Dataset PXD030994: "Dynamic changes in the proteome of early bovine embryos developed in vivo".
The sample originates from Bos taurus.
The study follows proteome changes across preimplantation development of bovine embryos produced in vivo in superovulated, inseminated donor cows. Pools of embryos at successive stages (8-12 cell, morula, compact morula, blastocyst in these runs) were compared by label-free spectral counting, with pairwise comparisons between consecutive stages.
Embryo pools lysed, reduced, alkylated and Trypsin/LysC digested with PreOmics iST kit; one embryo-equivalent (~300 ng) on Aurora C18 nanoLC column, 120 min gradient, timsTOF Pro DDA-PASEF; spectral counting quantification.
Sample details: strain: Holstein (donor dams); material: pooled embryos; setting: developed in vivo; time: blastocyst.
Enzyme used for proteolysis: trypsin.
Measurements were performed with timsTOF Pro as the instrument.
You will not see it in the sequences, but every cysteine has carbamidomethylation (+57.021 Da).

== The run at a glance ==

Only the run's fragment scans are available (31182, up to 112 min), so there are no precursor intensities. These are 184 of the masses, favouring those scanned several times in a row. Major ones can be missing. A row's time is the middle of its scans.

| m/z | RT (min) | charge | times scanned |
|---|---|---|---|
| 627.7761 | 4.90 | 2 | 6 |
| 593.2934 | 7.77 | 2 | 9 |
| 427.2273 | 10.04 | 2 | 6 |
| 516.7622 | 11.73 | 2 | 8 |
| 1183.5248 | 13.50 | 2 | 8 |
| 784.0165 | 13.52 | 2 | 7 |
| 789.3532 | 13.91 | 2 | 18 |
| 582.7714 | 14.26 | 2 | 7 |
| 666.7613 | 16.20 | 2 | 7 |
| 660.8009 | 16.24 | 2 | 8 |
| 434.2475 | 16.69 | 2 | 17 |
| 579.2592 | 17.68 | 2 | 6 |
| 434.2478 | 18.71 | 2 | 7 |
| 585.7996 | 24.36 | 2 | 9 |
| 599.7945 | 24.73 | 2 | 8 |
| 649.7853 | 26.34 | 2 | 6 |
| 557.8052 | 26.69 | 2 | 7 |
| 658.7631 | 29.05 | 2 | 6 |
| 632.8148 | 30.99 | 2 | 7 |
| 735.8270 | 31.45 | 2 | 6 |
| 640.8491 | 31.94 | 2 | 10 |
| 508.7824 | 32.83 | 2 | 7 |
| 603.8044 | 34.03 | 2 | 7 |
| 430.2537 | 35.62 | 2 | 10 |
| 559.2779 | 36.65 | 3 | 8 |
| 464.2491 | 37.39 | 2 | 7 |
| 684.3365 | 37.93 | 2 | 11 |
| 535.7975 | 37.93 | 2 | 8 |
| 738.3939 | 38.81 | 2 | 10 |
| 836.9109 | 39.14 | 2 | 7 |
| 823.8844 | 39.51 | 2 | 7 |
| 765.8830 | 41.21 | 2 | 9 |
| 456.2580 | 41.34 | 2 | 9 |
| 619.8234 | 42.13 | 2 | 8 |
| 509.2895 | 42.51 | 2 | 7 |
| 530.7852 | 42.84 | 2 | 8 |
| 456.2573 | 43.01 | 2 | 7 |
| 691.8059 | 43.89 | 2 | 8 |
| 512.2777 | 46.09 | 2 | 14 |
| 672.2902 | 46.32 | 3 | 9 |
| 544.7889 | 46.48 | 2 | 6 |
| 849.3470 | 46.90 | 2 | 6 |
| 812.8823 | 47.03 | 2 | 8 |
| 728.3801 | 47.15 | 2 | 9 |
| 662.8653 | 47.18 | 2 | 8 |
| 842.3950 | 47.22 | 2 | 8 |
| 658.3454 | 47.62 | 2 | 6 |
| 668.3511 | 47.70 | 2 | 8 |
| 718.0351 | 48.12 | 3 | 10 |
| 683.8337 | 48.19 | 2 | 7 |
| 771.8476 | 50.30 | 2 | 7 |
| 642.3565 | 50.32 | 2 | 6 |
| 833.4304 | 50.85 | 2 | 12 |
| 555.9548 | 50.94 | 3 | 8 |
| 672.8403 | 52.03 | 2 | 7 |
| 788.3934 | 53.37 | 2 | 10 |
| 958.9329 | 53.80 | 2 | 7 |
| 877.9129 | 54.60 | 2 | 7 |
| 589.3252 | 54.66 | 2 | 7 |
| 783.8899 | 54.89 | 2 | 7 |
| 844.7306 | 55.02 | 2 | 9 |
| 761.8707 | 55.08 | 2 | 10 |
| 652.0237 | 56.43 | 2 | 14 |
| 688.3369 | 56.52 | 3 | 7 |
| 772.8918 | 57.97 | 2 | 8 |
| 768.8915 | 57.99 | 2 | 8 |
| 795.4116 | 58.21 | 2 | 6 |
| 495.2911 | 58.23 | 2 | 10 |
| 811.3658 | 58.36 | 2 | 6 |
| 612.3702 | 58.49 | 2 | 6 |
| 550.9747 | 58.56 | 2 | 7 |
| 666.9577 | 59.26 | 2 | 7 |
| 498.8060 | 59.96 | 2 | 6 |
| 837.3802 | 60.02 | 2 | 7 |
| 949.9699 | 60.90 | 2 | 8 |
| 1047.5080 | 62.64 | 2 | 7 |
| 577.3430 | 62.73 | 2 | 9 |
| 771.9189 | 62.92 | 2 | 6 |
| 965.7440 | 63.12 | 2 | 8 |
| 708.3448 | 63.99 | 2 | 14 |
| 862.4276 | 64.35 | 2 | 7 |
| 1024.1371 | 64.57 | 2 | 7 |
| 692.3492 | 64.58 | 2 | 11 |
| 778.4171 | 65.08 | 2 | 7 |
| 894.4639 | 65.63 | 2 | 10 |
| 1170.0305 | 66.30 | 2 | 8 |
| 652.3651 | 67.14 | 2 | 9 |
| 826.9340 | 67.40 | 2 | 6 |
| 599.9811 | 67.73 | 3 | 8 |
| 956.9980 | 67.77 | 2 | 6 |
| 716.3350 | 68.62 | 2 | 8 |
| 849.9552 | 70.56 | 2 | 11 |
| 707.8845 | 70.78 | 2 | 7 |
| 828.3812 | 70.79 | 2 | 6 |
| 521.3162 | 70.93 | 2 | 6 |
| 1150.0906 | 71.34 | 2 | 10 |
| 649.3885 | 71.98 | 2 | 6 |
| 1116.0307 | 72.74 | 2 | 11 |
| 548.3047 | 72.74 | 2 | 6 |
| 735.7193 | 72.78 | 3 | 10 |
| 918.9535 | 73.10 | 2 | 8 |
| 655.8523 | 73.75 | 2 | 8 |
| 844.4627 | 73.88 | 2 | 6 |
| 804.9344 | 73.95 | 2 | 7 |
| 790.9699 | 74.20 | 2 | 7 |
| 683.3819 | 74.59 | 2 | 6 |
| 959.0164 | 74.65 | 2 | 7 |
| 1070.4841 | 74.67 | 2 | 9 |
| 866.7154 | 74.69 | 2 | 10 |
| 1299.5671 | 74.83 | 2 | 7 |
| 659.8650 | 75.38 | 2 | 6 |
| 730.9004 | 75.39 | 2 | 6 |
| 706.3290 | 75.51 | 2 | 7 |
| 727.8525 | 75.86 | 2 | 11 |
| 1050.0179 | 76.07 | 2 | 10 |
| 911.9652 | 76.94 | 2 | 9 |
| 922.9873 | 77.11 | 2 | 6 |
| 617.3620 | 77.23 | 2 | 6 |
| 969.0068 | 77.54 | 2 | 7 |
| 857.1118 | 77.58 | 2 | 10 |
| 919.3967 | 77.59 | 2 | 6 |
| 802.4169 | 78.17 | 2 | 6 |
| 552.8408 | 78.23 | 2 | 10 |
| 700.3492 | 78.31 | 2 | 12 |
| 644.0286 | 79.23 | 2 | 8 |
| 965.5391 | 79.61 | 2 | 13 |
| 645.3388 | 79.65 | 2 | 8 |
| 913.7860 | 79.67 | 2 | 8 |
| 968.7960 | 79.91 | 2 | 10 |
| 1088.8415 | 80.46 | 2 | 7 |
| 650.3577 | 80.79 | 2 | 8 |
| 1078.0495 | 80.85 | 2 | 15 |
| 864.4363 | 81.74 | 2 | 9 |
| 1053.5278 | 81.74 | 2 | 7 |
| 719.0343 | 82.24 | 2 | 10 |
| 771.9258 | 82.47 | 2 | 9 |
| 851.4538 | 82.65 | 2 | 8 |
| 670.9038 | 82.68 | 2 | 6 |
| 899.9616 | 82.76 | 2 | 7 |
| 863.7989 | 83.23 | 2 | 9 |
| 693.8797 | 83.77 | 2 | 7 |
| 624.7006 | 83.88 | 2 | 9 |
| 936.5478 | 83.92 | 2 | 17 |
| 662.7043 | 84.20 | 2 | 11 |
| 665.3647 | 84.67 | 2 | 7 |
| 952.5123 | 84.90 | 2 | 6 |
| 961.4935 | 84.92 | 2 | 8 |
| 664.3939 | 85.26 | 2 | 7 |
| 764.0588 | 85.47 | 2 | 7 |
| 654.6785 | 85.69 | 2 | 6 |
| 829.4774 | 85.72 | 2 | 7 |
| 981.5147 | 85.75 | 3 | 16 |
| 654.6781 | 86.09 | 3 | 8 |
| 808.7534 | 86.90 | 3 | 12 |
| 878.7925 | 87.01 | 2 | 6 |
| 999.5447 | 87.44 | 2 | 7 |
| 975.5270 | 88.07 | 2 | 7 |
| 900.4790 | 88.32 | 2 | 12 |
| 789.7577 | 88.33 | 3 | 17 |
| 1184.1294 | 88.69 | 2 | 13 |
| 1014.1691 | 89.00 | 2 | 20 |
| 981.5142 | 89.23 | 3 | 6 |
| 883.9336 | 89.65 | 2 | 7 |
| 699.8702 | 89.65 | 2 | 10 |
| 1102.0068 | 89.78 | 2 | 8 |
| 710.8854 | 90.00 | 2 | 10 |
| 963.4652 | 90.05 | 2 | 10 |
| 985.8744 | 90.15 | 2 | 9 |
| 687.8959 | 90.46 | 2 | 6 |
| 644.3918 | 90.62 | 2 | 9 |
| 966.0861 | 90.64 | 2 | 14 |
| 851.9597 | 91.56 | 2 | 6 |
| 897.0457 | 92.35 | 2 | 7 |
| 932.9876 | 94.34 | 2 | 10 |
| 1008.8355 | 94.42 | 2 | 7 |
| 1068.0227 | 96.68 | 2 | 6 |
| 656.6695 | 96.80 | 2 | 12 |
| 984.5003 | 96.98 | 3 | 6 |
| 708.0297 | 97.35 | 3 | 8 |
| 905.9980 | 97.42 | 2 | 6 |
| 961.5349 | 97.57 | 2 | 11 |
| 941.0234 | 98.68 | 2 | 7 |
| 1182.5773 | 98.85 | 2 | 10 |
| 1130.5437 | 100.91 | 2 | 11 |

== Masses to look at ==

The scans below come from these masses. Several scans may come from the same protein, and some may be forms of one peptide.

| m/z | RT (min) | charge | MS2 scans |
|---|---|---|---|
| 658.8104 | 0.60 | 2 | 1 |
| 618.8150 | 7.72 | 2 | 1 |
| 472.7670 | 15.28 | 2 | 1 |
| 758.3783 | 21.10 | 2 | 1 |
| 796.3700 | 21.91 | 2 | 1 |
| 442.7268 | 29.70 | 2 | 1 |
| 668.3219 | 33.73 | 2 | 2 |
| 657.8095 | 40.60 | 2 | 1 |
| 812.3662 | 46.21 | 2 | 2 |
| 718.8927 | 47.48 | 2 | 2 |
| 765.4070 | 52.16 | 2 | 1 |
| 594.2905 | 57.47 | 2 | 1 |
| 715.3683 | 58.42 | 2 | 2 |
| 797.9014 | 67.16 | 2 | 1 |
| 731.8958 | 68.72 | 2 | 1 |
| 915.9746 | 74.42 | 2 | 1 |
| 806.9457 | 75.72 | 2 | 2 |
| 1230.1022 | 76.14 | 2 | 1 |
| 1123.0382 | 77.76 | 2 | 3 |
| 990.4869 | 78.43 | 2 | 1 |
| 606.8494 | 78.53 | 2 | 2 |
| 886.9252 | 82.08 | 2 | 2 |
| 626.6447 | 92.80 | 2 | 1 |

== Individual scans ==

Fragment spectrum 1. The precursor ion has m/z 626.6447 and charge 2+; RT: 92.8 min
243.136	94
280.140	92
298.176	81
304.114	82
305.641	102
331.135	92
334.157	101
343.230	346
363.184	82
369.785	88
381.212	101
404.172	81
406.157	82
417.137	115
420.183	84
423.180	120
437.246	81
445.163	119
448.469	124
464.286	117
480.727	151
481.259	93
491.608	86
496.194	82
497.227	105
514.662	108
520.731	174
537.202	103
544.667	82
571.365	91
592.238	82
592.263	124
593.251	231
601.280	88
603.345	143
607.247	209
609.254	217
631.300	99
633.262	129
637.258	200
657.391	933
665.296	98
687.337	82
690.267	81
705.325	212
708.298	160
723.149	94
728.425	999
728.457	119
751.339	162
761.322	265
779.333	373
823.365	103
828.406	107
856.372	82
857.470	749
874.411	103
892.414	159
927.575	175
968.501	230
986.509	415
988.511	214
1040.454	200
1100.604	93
Sequence: no reliable match

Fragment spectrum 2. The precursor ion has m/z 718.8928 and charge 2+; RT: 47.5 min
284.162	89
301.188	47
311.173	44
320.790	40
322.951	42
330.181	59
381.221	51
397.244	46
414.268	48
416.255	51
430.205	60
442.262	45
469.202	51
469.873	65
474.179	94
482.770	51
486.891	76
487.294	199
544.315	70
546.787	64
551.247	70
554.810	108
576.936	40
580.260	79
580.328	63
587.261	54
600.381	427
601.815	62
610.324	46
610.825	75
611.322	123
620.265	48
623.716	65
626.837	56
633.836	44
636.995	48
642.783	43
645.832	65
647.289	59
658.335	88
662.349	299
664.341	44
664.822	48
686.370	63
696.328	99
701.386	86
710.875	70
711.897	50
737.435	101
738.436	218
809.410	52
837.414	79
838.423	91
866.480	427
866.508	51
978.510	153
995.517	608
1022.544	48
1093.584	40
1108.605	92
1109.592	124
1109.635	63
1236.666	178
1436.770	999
Sequence: LSQLEEHLAQLR, 0.99
Source protein: Nuclear mitotic apparatus protein 1 (NUMA1, A0ABI0P0E9)
Peak identities: 416.255 (y3); 487.294 (y4); 600.381 (y5); 737.435 (y6); 866.480 (y7); 995.517 (y8); 1108.605 (y9); 554.810 (y9^2); 1236.666 (y10); 662.349 (y11^2); 442.262 (b4); 837.414 (b7); 978.510 (y8-NH3); 610.324 (y10-NH3^2); 311.173 (b3-H2O); 301.188 (a3); 414.268 (a4); 809.410 (a7); 1436.770 (parent)

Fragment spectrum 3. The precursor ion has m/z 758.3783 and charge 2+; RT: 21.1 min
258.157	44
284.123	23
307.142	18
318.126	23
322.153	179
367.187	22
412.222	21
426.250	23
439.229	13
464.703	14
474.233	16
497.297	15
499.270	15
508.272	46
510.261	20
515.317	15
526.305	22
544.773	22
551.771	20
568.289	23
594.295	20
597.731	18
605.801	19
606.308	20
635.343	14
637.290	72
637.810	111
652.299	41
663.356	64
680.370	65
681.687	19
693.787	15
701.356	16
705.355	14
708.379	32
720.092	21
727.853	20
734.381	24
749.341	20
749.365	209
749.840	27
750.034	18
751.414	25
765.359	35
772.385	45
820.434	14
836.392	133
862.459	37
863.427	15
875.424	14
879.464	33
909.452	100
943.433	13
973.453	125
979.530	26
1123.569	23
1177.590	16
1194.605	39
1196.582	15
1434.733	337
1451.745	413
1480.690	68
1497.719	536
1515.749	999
Sequence: QISTLHAQVTDM[Oxidation]R, 0.99
Source protein: Myosin-9 (MYH9, F1MQ37)
Peak identities: 322.153 (y2); 637.290 (y5); 765.359 (y6); 836.392 (y7); 973.453 (y8); 594.295 (y10^2); 637.810 (y11^2); 680.370 (b6); 751.414 (b7); 879.464 (b8); 1194.605 (b11); 258.157 (y2-CH4SO); 474.233 (y4-CH4SO); 701.356 (y6-CH4SO); 909.452 (y8-CH4SO); 412.222 (b4-H2O); 663.356 (b6-NH3); 734.381 (b7-NH3); 1177.590 (b11-NH3); 749.365 (parent-H2O^2); 1515.749 (parent); 439.229 (internal STLH)

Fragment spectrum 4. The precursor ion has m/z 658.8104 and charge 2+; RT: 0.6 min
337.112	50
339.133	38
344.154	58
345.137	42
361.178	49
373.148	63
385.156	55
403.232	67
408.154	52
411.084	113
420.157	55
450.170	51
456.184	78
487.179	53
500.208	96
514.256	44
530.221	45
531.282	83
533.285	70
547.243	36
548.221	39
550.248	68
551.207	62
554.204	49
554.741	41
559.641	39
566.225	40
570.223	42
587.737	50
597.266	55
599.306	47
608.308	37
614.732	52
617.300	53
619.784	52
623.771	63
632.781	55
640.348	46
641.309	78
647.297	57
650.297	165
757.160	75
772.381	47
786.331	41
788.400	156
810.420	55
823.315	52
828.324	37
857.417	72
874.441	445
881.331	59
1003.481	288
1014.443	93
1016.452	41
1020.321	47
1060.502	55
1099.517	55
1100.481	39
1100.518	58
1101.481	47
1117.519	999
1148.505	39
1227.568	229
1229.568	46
Sequence: AQGGESQQEVQR, 0.99
Source protein: Nuclear mitotic apparatus protein 1 (NUMA1, A0ABI0P0E9)
Peak identities: 531.282 (y4); 874.441 (y7); 1003.481 (y8); 1060.502 (y9); 1117.519 (y10); 530.221 (b6); 786.331 (b8); 1014.443 (b10); 514.256 (y4-NH3); 857.417 (y7-NH3); 1099.517 (y10-H2O); 1100.481 (y10-NH3); 1227.568 (y11-H2O); 650.297 (parent-NH3^2); 344.154 (internal SQQ); 345.137 (internal ESQ); 1100.518 (y10-H2O M+1); 1101.481 (y10-NH3 M+1)

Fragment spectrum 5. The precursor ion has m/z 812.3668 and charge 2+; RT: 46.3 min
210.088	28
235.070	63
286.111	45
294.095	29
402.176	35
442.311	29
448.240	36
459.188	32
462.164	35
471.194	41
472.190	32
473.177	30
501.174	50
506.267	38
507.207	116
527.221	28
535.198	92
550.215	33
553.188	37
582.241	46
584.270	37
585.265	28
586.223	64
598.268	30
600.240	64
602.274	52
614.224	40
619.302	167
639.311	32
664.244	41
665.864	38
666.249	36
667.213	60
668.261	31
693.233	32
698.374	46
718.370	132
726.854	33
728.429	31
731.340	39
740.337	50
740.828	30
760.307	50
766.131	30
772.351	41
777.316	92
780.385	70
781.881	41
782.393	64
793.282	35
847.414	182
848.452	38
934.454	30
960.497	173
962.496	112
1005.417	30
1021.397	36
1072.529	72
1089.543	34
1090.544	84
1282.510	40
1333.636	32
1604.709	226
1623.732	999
Sequence: M[Oxidation]SGGWELEVNGTEAK, 0.90
Source protein: Complement component 1 Q subcomponent-binding protein, mitochondrial (C1QBP, Q3T0B6)
Peak identities: 448.240 (y4); 619.302 (y6); 718.370 (y7); 847.414 (y8); 960.497 (y9); 1089.543 (y10); 535.198 (b5); 664.244 (b6); 777.316 (b7); 1005.417 (b9); 602.274 (y6-NH3); 1072.529 (y10-NH3); 471.194 (b5-CH4SO); 600.240 (b6-CH4SO); 1623.732 (parent)

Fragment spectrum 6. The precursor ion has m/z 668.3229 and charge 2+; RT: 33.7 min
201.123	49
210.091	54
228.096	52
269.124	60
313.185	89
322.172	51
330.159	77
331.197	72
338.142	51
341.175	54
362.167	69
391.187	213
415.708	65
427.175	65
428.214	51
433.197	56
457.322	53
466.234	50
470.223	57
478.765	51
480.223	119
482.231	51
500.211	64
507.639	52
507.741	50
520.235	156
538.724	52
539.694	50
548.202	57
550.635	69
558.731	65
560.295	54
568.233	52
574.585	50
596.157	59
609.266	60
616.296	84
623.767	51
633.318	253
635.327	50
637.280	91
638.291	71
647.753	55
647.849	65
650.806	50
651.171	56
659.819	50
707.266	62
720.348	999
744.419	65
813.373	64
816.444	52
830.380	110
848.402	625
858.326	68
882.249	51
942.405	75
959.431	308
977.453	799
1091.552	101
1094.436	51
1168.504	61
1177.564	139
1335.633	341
Sequence: ASSLEQSLESER, 0.99
Source protein: Nuclear mitotic apparatus protein 1 (NUMA1, A0ABI0P0E9)
Peak identities: 391.187 (y3); 520.235 (y4); 633.318 (y5); 720.348 (y6); 848.402 (y7); 977.453 (y8); 1177.564 (y10); 616.296 (b6); 415.708 (y7-H2O^2); 959.431 (y8-H2O); 480.223 (y8-H2O^2); 228.096 (b3-H2O); 470.223 (b5-H2O); 659.819 (parent-NH3^2); 1335.633 (parent); 201.123 (internal SL)

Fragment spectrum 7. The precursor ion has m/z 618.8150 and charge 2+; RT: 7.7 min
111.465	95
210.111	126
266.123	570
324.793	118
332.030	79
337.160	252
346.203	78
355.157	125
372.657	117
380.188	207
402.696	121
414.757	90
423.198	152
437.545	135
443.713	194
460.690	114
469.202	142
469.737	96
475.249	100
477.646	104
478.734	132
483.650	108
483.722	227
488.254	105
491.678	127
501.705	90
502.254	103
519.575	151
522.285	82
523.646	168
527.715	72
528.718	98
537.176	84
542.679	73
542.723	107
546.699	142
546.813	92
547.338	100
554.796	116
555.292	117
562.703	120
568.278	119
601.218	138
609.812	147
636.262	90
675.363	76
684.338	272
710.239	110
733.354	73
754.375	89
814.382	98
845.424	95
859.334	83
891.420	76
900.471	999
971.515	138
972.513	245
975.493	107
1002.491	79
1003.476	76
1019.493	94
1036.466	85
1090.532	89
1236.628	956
Sequence: GAHAPQELSQAK, 0.99
Source protein: Hypermethylated in cancer 2 protein (HIC2, E1BDC0)
Peak identities: 346.203 (y3); 675.363 (y6); 900.471 (y8); 971.515 (y9); 554.796 (y10^2); 266.123 (b3); 337.160 (b4); 402.696 (b8^2); 891.420 (b9); 1019.493 (b10); 1090.532 (b11); 609.812 (parent-H2O^2); 1236.628 (parent); 355.157 (internal PQE)

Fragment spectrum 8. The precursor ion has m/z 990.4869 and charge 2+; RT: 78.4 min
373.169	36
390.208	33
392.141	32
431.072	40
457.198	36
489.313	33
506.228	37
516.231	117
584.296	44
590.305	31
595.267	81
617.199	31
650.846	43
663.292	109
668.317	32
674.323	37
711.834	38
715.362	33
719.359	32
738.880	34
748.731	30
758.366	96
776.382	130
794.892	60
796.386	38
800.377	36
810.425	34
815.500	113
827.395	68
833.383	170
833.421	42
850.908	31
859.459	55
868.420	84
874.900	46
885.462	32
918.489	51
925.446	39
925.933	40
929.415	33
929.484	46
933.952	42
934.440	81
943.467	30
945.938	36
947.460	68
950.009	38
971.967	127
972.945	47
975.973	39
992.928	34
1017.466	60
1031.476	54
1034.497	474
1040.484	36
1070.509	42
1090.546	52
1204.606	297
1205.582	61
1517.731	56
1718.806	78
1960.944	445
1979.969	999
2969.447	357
Sequence: LFEDGTLGISLDETVNEK, 0.90
Source protein: glycine dehydrogenase (aminomethyl-transferring) (GLDC, A0AAA9TQS0)
Peak identities: 590.305 (y5); 719.359 (y6); 947.460 (y8); 1034.497 (y9); 1204.606 (y11); 933.952 (y17^2); 390.208 (b3); 663.292 (b6); 776.382 (b7); 373.169 (y3-NH3); 1017.466 (y9-NH3); 650.846 (y12-NH3^2); 925.446 (y17-NH3^2); 758.366 (b7-H2O); 1979.969 (parent)

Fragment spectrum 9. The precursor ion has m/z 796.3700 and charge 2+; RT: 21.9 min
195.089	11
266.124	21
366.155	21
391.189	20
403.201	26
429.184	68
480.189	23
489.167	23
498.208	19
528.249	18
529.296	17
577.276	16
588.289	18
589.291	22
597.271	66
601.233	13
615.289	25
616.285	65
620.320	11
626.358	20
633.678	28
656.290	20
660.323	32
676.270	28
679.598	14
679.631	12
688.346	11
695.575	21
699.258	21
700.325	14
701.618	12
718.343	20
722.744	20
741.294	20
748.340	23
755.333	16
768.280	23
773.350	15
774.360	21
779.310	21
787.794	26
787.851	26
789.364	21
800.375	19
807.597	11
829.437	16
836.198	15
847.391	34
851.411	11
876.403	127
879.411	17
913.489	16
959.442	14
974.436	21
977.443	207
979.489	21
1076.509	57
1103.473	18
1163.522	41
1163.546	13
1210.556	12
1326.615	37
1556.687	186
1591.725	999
Sequence: GHAYSVTGAEEVESR, 0.99
Source protein: Calpain-2 catalytic subunit (CAPN2, Q27971)
Peak identities: 391.189 (y3); 748.340 (y6); 876.403 (y8); 977.443 (y9); 1076.509 (y10); 1163.546 (y11); 1326.615 (y12); 195.089 (b2); 266.124 (b3); 429.184 (b4); 615.289 (b6); 773.350 (b8); 959.442 (y9-H2O); 498.208 (b5-H2O); 597.271 (b6-H2O); 755.333 (b8-H2O); 787.851 (parent-NH3^2); 1591.725 (parent)

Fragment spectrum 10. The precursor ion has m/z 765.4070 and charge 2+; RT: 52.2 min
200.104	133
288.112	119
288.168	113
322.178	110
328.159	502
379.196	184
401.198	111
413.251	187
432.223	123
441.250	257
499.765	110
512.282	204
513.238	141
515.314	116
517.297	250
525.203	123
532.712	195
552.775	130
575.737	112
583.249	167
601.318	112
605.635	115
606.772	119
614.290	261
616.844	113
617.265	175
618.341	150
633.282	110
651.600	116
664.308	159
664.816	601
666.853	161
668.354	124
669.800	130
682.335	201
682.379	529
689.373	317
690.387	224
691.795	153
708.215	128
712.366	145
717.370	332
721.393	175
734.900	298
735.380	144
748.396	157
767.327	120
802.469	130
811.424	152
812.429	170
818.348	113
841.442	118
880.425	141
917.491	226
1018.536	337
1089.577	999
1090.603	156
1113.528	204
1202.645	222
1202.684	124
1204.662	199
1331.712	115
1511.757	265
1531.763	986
Sequence: AQQLATDLATLQEK, 0.99
Source protein: Nuclear mitotic apparatus protein 1 (NUMA1, A0ABI0P0E9)
Peak identities: 517.297 (y4); 618.341 (y5); 689.373 (y6); 802.469 (y7); 917.491 (y8); 1018.536 (y9); 1089.577 (y10); 1202.645 (y11); 200.104 (b2); 328.159 (b3); 441.250 (b4); 512.282 (b5); 841.442 (b8); 601.318 (y5-NH3); 721.393 (y13-NH3^2); 413.251 (a4)

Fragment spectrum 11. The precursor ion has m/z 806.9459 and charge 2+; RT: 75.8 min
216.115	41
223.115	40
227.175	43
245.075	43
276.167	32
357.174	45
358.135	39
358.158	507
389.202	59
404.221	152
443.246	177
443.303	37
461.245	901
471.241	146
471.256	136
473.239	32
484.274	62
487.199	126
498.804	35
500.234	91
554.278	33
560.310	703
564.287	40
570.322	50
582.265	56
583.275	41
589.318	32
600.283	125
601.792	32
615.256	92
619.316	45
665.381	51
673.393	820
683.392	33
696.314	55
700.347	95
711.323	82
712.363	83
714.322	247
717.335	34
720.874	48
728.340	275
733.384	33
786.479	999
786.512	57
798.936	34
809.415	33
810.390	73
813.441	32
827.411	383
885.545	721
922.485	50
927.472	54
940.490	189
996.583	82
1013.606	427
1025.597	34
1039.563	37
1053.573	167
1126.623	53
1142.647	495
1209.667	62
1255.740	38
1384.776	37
Sequence: LDEIEQVILVGGATR, 0.99
Source protein: Hypoxia up-regulated protein 1 (HYOU1, A0A3Q1MJM1)
Peak identities: 276.167 (y2); 404.221 (y4); 461.245 (y5); 560.310 (y6); 673.393 (y7); 786.479 (y8); 885.545 (y9); 1013.606 (y10); 1142.647 (y11); 1255.740 (y12); 1384.776 (y13); 358.158 (b3); 471.241 (b4); 600.283 (b5); 728.340 (b6); 827.411 (b7); 940.490 (b8); 1053.573 (b9); 1209.667 (b11); 996.583 (y10-NH3); 582.265 (b5-H2O); 711.323 (b6-NH3); 810.390 (b7-NH3); 922.485 (b8-H2O); 443.246 (a4); 700.347 (a6); 227.175 (internal IL); 245.075 (internal DE); 357.174 (internal EQV); 487.199 (internal DEIE); 500.234 (internal EIEQ)

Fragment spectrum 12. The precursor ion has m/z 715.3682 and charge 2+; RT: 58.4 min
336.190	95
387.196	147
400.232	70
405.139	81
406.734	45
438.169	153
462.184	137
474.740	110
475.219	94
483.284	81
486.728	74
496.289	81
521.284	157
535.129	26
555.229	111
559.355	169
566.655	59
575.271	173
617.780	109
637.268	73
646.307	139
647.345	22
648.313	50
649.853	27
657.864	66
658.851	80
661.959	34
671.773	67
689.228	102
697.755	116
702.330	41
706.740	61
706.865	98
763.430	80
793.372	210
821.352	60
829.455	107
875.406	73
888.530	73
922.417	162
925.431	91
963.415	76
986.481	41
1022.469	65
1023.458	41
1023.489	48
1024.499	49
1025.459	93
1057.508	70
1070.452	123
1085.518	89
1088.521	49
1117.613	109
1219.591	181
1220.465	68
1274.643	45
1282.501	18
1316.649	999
Sequence: LPPVTEFAAEEAR, 0.99
Source protein: WD repeat domain 36 (WDR36, A0A3Q1M2E0)
Peak identities: 575.271 (y5); 646.307 (y6); 793.372 (y7); 922.417 (y8); 1023.489 (y9); 1219.591 (y11); 1316.649 (y12); 706.865 (parent-NH3^2); 1024.499 (y9 M+1)

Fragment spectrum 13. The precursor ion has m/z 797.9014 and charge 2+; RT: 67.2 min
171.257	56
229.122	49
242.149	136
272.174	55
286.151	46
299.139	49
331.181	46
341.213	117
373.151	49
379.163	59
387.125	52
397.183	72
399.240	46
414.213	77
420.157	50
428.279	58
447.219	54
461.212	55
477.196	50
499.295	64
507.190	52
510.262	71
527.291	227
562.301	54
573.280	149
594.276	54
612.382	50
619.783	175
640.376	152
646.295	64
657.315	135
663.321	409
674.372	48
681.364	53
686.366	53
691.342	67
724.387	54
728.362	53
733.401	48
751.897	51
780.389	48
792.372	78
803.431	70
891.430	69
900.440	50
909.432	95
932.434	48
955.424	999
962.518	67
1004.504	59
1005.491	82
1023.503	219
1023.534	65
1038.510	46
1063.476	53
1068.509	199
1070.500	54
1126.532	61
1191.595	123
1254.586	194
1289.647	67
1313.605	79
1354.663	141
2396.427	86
Sequence: IQVWLYEQVNM[Oxidation]R, 0.99
Source protein: Small nuclear ribonucleoprotein E (SNRPE, A4FUI2)
Peak identities: 663.321 (y5); 792.372 (y6); 955.424 (y7); 1068.509 (y8); 1254.586 (y9); 242.149 (b2); 341.213 (b3); 527.291 (b4); 640.376 (b5); 803.431 (b6); 646.295 (y5-NH3); 728.362 (y6-CH4SO); 891.430 (y7-CH4SO); 1004.504 (y8-CH4SO); 1289.647 (y10-CH4SO); 510.262 (b4-NH3); 612.382 (a5); 286.151 (internal VW); 414.213 (internal QVW); 562.301 (internal VWLY)

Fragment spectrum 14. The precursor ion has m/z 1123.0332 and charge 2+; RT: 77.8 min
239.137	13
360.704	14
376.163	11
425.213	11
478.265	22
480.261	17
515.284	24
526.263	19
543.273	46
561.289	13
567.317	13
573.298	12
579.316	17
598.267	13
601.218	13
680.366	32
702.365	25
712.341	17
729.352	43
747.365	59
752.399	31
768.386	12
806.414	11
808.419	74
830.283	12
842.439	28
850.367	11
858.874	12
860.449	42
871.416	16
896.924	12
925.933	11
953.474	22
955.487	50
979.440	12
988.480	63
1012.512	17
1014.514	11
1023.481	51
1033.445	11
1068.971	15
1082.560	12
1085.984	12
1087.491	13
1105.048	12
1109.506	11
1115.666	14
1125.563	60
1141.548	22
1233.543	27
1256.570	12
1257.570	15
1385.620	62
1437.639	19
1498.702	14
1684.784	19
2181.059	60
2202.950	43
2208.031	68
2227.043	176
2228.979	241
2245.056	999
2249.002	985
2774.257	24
Sequence: LSATSTWLEDEGFGATTAM[Oxidation]LK, 0.99
Source protein: Hypoxia up-regulated protein 1 (HYOU1, A0A3Q1MJM1)
Peak identities: 478.265 (y4); 579.316 (y5); 680.366 (y6); 808.419 (y8); 955.487 (y9); 1012.512 (y10); 1141.548 (y11); 1256.570 (y12); 1385.620 (y13); 1498.702 (y14); 1684.784 (y15); 561.289 (b6); 747.365 (b7); 860.449 (b8); 1233.543 (b11); 1437.639 (b13); 543.273 (b6-H2O); 729.352 (b7-H2O); 842.439 (b8-H2O); 2245.056 (parent); 1257.570 (y12 M+1)

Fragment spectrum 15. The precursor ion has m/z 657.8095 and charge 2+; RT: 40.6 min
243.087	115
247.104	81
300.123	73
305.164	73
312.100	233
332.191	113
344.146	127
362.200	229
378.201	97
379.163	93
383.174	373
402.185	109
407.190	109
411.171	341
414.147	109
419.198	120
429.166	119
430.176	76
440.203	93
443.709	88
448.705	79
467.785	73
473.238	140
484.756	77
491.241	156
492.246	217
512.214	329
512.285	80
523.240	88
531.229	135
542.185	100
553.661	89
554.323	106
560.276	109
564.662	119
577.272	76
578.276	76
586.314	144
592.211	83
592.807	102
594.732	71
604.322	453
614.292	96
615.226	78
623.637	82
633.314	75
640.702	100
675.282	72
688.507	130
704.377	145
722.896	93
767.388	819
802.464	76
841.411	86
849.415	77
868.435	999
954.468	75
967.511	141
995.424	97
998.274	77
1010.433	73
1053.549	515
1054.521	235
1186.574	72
Sequence: EMSVTYIEASGK, 0.99
Source protein: Tartrate-resistant acid phosphatase type 5 (ACP5, E1B8A0)
Peak identities: 362.200 (y4); 491.241 (y5); 604.322 (y6); 767.388 (y7); 868.435 (y8); 967.511 (y9); 1054.521 (y10); 473.238 (y5-H2O); 586.314 (y6-H2O); 378.201 (internal TYI)

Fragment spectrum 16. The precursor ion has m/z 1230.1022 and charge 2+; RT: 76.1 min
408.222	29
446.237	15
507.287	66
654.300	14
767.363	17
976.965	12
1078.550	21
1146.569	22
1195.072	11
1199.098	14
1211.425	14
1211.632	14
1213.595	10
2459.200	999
Sequence: APPAAVPLDLDM[Oxidation]SSPLTYGTPSSR, 0.60
Source protein: DNA replication licensing factor MCM4 (MCM4, A0AAA9S1P6), if the peptide is right
Peak identities: 446.237 (y4); 767.363 (y7); 1078.550 (y10); 976.965 (y18^2); 408.222 (b5); 507.287 (b6); 2459.200 (parent)

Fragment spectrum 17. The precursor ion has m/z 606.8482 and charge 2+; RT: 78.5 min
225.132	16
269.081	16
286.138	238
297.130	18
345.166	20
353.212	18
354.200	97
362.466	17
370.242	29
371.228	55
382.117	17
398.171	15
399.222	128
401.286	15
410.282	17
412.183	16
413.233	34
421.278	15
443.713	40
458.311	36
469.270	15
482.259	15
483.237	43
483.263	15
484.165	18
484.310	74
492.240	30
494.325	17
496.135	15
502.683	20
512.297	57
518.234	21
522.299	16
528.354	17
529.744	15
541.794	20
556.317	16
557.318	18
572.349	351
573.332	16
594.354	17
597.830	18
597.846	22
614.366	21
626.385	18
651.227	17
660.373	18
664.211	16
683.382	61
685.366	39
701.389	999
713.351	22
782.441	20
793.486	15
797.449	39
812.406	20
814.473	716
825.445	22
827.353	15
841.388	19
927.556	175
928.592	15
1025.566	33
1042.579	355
Sequence: GLDLLENGLLR, 0.99
Source protein: Glomulin, FKBP associated protein (GLMN, E1BA27)
Peak identities: 401.286 (y3); 572.349 (y5); 701.389 (y6); 814.473 (y7); 927.556 (y8); 1042.579 (y9); 286.138 (b3); 399.222 (b4); 812.406 (b8); 683.382 (y6-H2O); 797.449 (y7-NH3); 1025.566 (y9-NH3); 371.228 (a4); 597.846 (parent-H2O^2)

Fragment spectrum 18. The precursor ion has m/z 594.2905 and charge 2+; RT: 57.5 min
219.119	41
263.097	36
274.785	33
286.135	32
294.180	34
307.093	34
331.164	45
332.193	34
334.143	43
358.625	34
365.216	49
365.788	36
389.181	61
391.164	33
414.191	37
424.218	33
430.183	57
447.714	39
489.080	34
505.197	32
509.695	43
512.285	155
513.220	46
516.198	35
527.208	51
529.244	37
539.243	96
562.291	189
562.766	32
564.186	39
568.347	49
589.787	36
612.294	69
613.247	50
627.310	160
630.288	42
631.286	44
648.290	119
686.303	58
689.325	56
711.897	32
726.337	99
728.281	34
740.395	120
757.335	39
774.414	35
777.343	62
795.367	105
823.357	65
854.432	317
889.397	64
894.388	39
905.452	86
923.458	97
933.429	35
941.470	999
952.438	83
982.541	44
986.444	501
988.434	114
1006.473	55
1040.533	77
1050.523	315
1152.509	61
Sequence: M[Oxidation]VSNLDFAFK, 0.99
Source protein: Beta-hexosaminidase subunit alpha (HEXA, Q0V8R6)
Peak identities: 294.180 (y2); 365.216 (y3); 512.285 (y4); 627.310 (y5); 740.395 (y6); 854.432 (y7); 941.470 (y8); 1040.533 (y9); 334.143 (b3); 823.357 (b7); 894.388 (b8); 923.458 (y8-H2O); 612.294 (b6-CH4SO); 219.119 (a2); 795.367 (a7); 562.291 (parent-CH4SO^2)

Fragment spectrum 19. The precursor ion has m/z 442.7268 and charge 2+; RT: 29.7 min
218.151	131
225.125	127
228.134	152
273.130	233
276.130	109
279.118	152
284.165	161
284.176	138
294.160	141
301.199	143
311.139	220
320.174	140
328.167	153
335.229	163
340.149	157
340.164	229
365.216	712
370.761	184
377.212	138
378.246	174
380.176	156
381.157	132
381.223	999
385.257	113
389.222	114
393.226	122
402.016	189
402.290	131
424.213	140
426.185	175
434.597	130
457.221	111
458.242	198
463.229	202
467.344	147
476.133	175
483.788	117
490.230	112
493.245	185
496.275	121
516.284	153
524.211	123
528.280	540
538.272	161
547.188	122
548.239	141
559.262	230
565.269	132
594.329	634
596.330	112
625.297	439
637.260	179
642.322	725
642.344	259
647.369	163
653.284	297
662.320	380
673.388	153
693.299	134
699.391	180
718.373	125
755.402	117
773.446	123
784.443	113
Sequence: ELNYFAK, 0.90
Source protein: Phosphoglycerate kinase 1 (PGK1, Q3T0P6)
Peak identities: 218.151 (y2); 365.216 (y3); 528.280 (y4); 642.322 (y5); 755.402 (y6); 625.297 (y5-NH3); 225.125 (b2-H2O); 340.149 (b3-NH3)

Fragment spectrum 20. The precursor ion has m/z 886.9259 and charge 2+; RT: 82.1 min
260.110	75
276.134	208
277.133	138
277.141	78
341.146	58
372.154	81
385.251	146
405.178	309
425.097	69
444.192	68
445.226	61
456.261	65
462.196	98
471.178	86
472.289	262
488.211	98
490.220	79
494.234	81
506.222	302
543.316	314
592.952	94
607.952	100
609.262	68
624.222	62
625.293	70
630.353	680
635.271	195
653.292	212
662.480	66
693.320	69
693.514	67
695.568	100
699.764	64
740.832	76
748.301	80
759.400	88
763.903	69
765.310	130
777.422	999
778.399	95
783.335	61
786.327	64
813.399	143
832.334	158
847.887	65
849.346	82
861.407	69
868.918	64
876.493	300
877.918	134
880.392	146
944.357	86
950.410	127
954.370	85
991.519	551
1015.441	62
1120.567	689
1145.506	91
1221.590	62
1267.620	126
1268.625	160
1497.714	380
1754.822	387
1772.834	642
Sequence: FQETFEDVFSASPLR, 0.99
Source protein: Tartrate-resistant acid phosphatase type 5 (ACP5, E1B8A0)
Peak identities: 385.251 (y3); 472.289 (y4); 543.316 (y5); 630.353 (y6); 777.422 (y7); 876.493 (y8); 991.519 (y9); 1120.567 (y10); 1267.620 (y11); 1497.714 (y13); 813.399 (y14^2); 276.134 (b2); 405.178 (b3); 506.222 (b4); 653.292 (b5); 759.400 (y7-H2O); 488.211 (b4-H2O); 635.271 (b5-H2O); 765.310 (b6-NH3); 625.293 (a5); 877.918 (parent-H2O^2); 1772.834 (parent); 1268.625 (y11 M+1)

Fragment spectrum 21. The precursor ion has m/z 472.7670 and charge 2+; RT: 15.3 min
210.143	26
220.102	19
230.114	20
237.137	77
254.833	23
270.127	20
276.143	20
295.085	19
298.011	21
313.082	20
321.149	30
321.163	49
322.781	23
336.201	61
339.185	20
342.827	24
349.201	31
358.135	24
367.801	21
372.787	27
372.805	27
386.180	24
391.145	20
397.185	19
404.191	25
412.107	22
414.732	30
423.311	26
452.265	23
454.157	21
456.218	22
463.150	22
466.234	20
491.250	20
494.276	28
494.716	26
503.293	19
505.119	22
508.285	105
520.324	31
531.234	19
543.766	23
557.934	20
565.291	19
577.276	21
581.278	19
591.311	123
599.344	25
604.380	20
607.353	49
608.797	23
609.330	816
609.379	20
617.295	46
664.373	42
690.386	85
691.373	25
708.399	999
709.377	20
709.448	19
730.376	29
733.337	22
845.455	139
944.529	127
Sequence: VHVTGIYR, 0.99
Source protein: DNA replication licensing factor MCM4 (MCM4, A0AAA9S1P6)
Peak identities: 508.285 (y4); 609.330 (y5); 708.399 (y6); 845.455 (y7); 336.201 (b3); 607.353 (b6); 690.386 (y6-H2O); 691.373 (y6-NH3); 944.529 (parent)

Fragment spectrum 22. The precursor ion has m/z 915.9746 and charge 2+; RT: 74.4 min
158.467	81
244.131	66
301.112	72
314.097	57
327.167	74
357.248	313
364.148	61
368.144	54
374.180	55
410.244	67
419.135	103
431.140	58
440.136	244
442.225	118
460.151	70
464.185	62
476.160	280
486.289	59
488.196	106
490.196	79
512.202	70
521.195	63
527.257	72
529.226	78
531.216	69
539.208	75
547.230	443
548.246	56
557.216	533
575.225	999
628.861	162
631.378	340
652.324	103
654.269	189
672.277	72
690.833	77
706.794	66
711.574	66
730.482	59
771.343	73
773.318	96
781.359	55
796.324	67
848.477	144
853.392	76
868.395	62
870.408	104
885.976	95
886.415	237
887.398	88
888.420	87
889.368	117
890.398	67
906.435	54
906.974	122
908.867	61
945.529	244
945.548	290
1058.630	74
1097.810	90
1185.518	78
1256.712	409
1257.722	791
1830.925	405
Sequence: ESDSGVPTLPGYSAIPIK, 0.90
Source protein: Ribosomal RNA-processing protein 7 homolog A (RRP7A, A8YXZ6)
Peak identities: 357.248 (y3); 848.477 (y8); 945.548 (y9); 1058.630 (y10); 1256.712 (y12); 628.861 (y12^2); 419.135 (b4); 476.160 (b5); 575.225 (b6); 672.277 (b7); 773.318 (b8); 886.415 (b9); 314.097 (b3-H2O); 557.216 (b6-H2O); 654.269 (b7-H2O); 868.395 (b9-H2O); 1185.518 (b12-H2O); 547.230 (a6); 906.974 (parent-H2O^2); 1830.925 (parent)

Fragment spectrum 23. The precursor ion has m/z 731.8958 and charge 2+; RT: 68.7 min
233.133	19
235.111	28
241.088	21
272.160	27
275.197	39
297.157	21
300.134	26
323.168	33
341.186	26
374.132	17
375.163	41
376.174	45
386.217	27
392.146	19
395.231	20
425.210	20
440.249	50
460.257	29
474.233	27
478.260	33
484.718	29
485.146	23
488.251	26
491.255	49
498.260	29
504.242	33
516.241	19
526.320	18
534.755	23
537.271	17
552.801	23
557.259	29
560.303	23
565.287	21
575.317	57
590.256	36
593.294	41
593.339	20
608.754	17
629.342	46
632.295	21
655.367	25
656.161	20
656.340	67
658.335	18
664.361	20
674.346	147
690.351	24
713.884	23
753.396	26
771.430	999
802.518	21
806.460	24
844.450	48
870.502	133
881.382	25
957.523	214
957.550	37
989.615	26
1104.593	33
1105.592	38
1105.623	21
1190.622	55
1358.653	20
Sequence: IGTSFSVPVVSDVR, 0.90
Source protein: 18S rRNA (pseudouridine(1248)-N1)-methyltransferase (EMG1, F1N532)
Peak identities: 575.317 (y5); 771.430 (y7); 386.217 (y7^2); 870.502 (y8); 957.523 (y9); 1104.593 (y10); 552.801 (y10^2); 272.160 (b3); 593.294 (b6); 341.186 (b4-H2O); 488.251 (b5-H2O); 674.346 (b7-H2O); 1105.592 (y10 M+1)

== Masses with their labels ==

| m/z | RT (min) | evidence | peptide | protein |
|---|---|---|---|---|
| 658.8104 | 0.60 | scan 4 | AQGGESQQEVQR | NUMA1 |
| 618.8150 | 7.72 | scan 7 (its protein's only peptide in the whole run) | GAHAPQELSQAK | HIC2 (rests on one peptide) |
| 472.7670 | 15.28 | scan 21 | VHVTGIYR | MCM4 |
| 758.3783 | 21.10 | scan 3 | QISTLHAQVTDM[Oxidation]R | MYH9 |
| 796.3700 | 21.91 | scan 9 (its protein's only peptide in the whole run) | GHAYSVTGAEEVESR | CAPN2 (rests on one peptide) |
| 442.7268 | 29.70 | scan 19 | ELNYFAK | PGK1 |
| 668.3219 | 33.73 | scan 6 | ASSLEQSLESER | NUMA1 |
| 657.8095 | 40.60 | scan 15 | EMSVTYIEASGK | ACP5 |
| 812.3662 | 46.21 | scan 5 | M[Oxidation]SGGWELEVNGTEAK | C1QBP |
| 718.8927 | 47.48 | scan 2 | LSQLEEHLAQLR | NUMA1 |
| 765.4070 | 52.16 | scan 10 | AQQLATDLATLQEK | NUMA1 |
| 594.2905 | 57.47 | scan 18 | M[Oxidation]VSNLDFAFK | HEXA |
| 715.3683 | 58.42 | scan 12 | LPPVTEFAAEEAR | WDR36 |
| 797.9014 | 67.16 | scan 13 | IQVWLYEQVNM[Oxidation]R | SNRPE |
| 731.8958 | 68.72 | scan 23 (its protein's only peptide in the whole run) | IGTSFSVPVVSDVR | EMG1 (rests on one peptide) |
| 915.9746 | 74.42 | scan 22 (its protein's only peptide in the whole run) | ESDSGVPTLPGYSAIPIK | RRP7A (rests on one peptide) |
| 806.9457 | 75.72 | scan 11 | LDEIEQVILVGGATR | HYOU1 |
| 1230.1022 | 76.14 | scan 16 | APPAAVPLDLDM[Oxidation]SSPLTYGTPSSR (uncertain) | MCM4, if the peptide is right |
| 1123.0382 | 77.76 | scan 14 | LSATSTWLEDEGFGATTAM[Oxidation]LK | HYOU1 |
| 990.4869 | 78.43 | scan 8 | LFEDGTLGISLDETVNEK | GLDC |
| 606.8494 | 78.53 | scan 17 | GLDLLENGLLR | GLMN |
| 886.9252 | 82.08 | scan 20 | FQETFEDVFSASPLR | ACP5 |
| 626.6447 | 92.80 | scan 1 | not assigned | - |

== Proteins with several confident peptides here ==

- Scans 2, 4, 6 and 10: 4 peptides of Nuclear mitotic apparatus protein 1 (NUMA1, A0ABI0P0E9). These scans cover residues 386-397, 894-907, 1142-1153 and 1575-1586 of its 2114 residues.
- Scans 11 and 14: 2 peptides of Hypoxia up-regulated protein 1 (HYOU1, A0A3Q1MJM1). These scans cover residues 421-435 and 822-842 of its 1049 residues.
- Scans 15 and 20: 2 peptides of Tartrate-resistant acid phosphatase type 5 (ACP5, E1B8A0). These scans cover residues 92-106 and 307-318 of its 343 residues.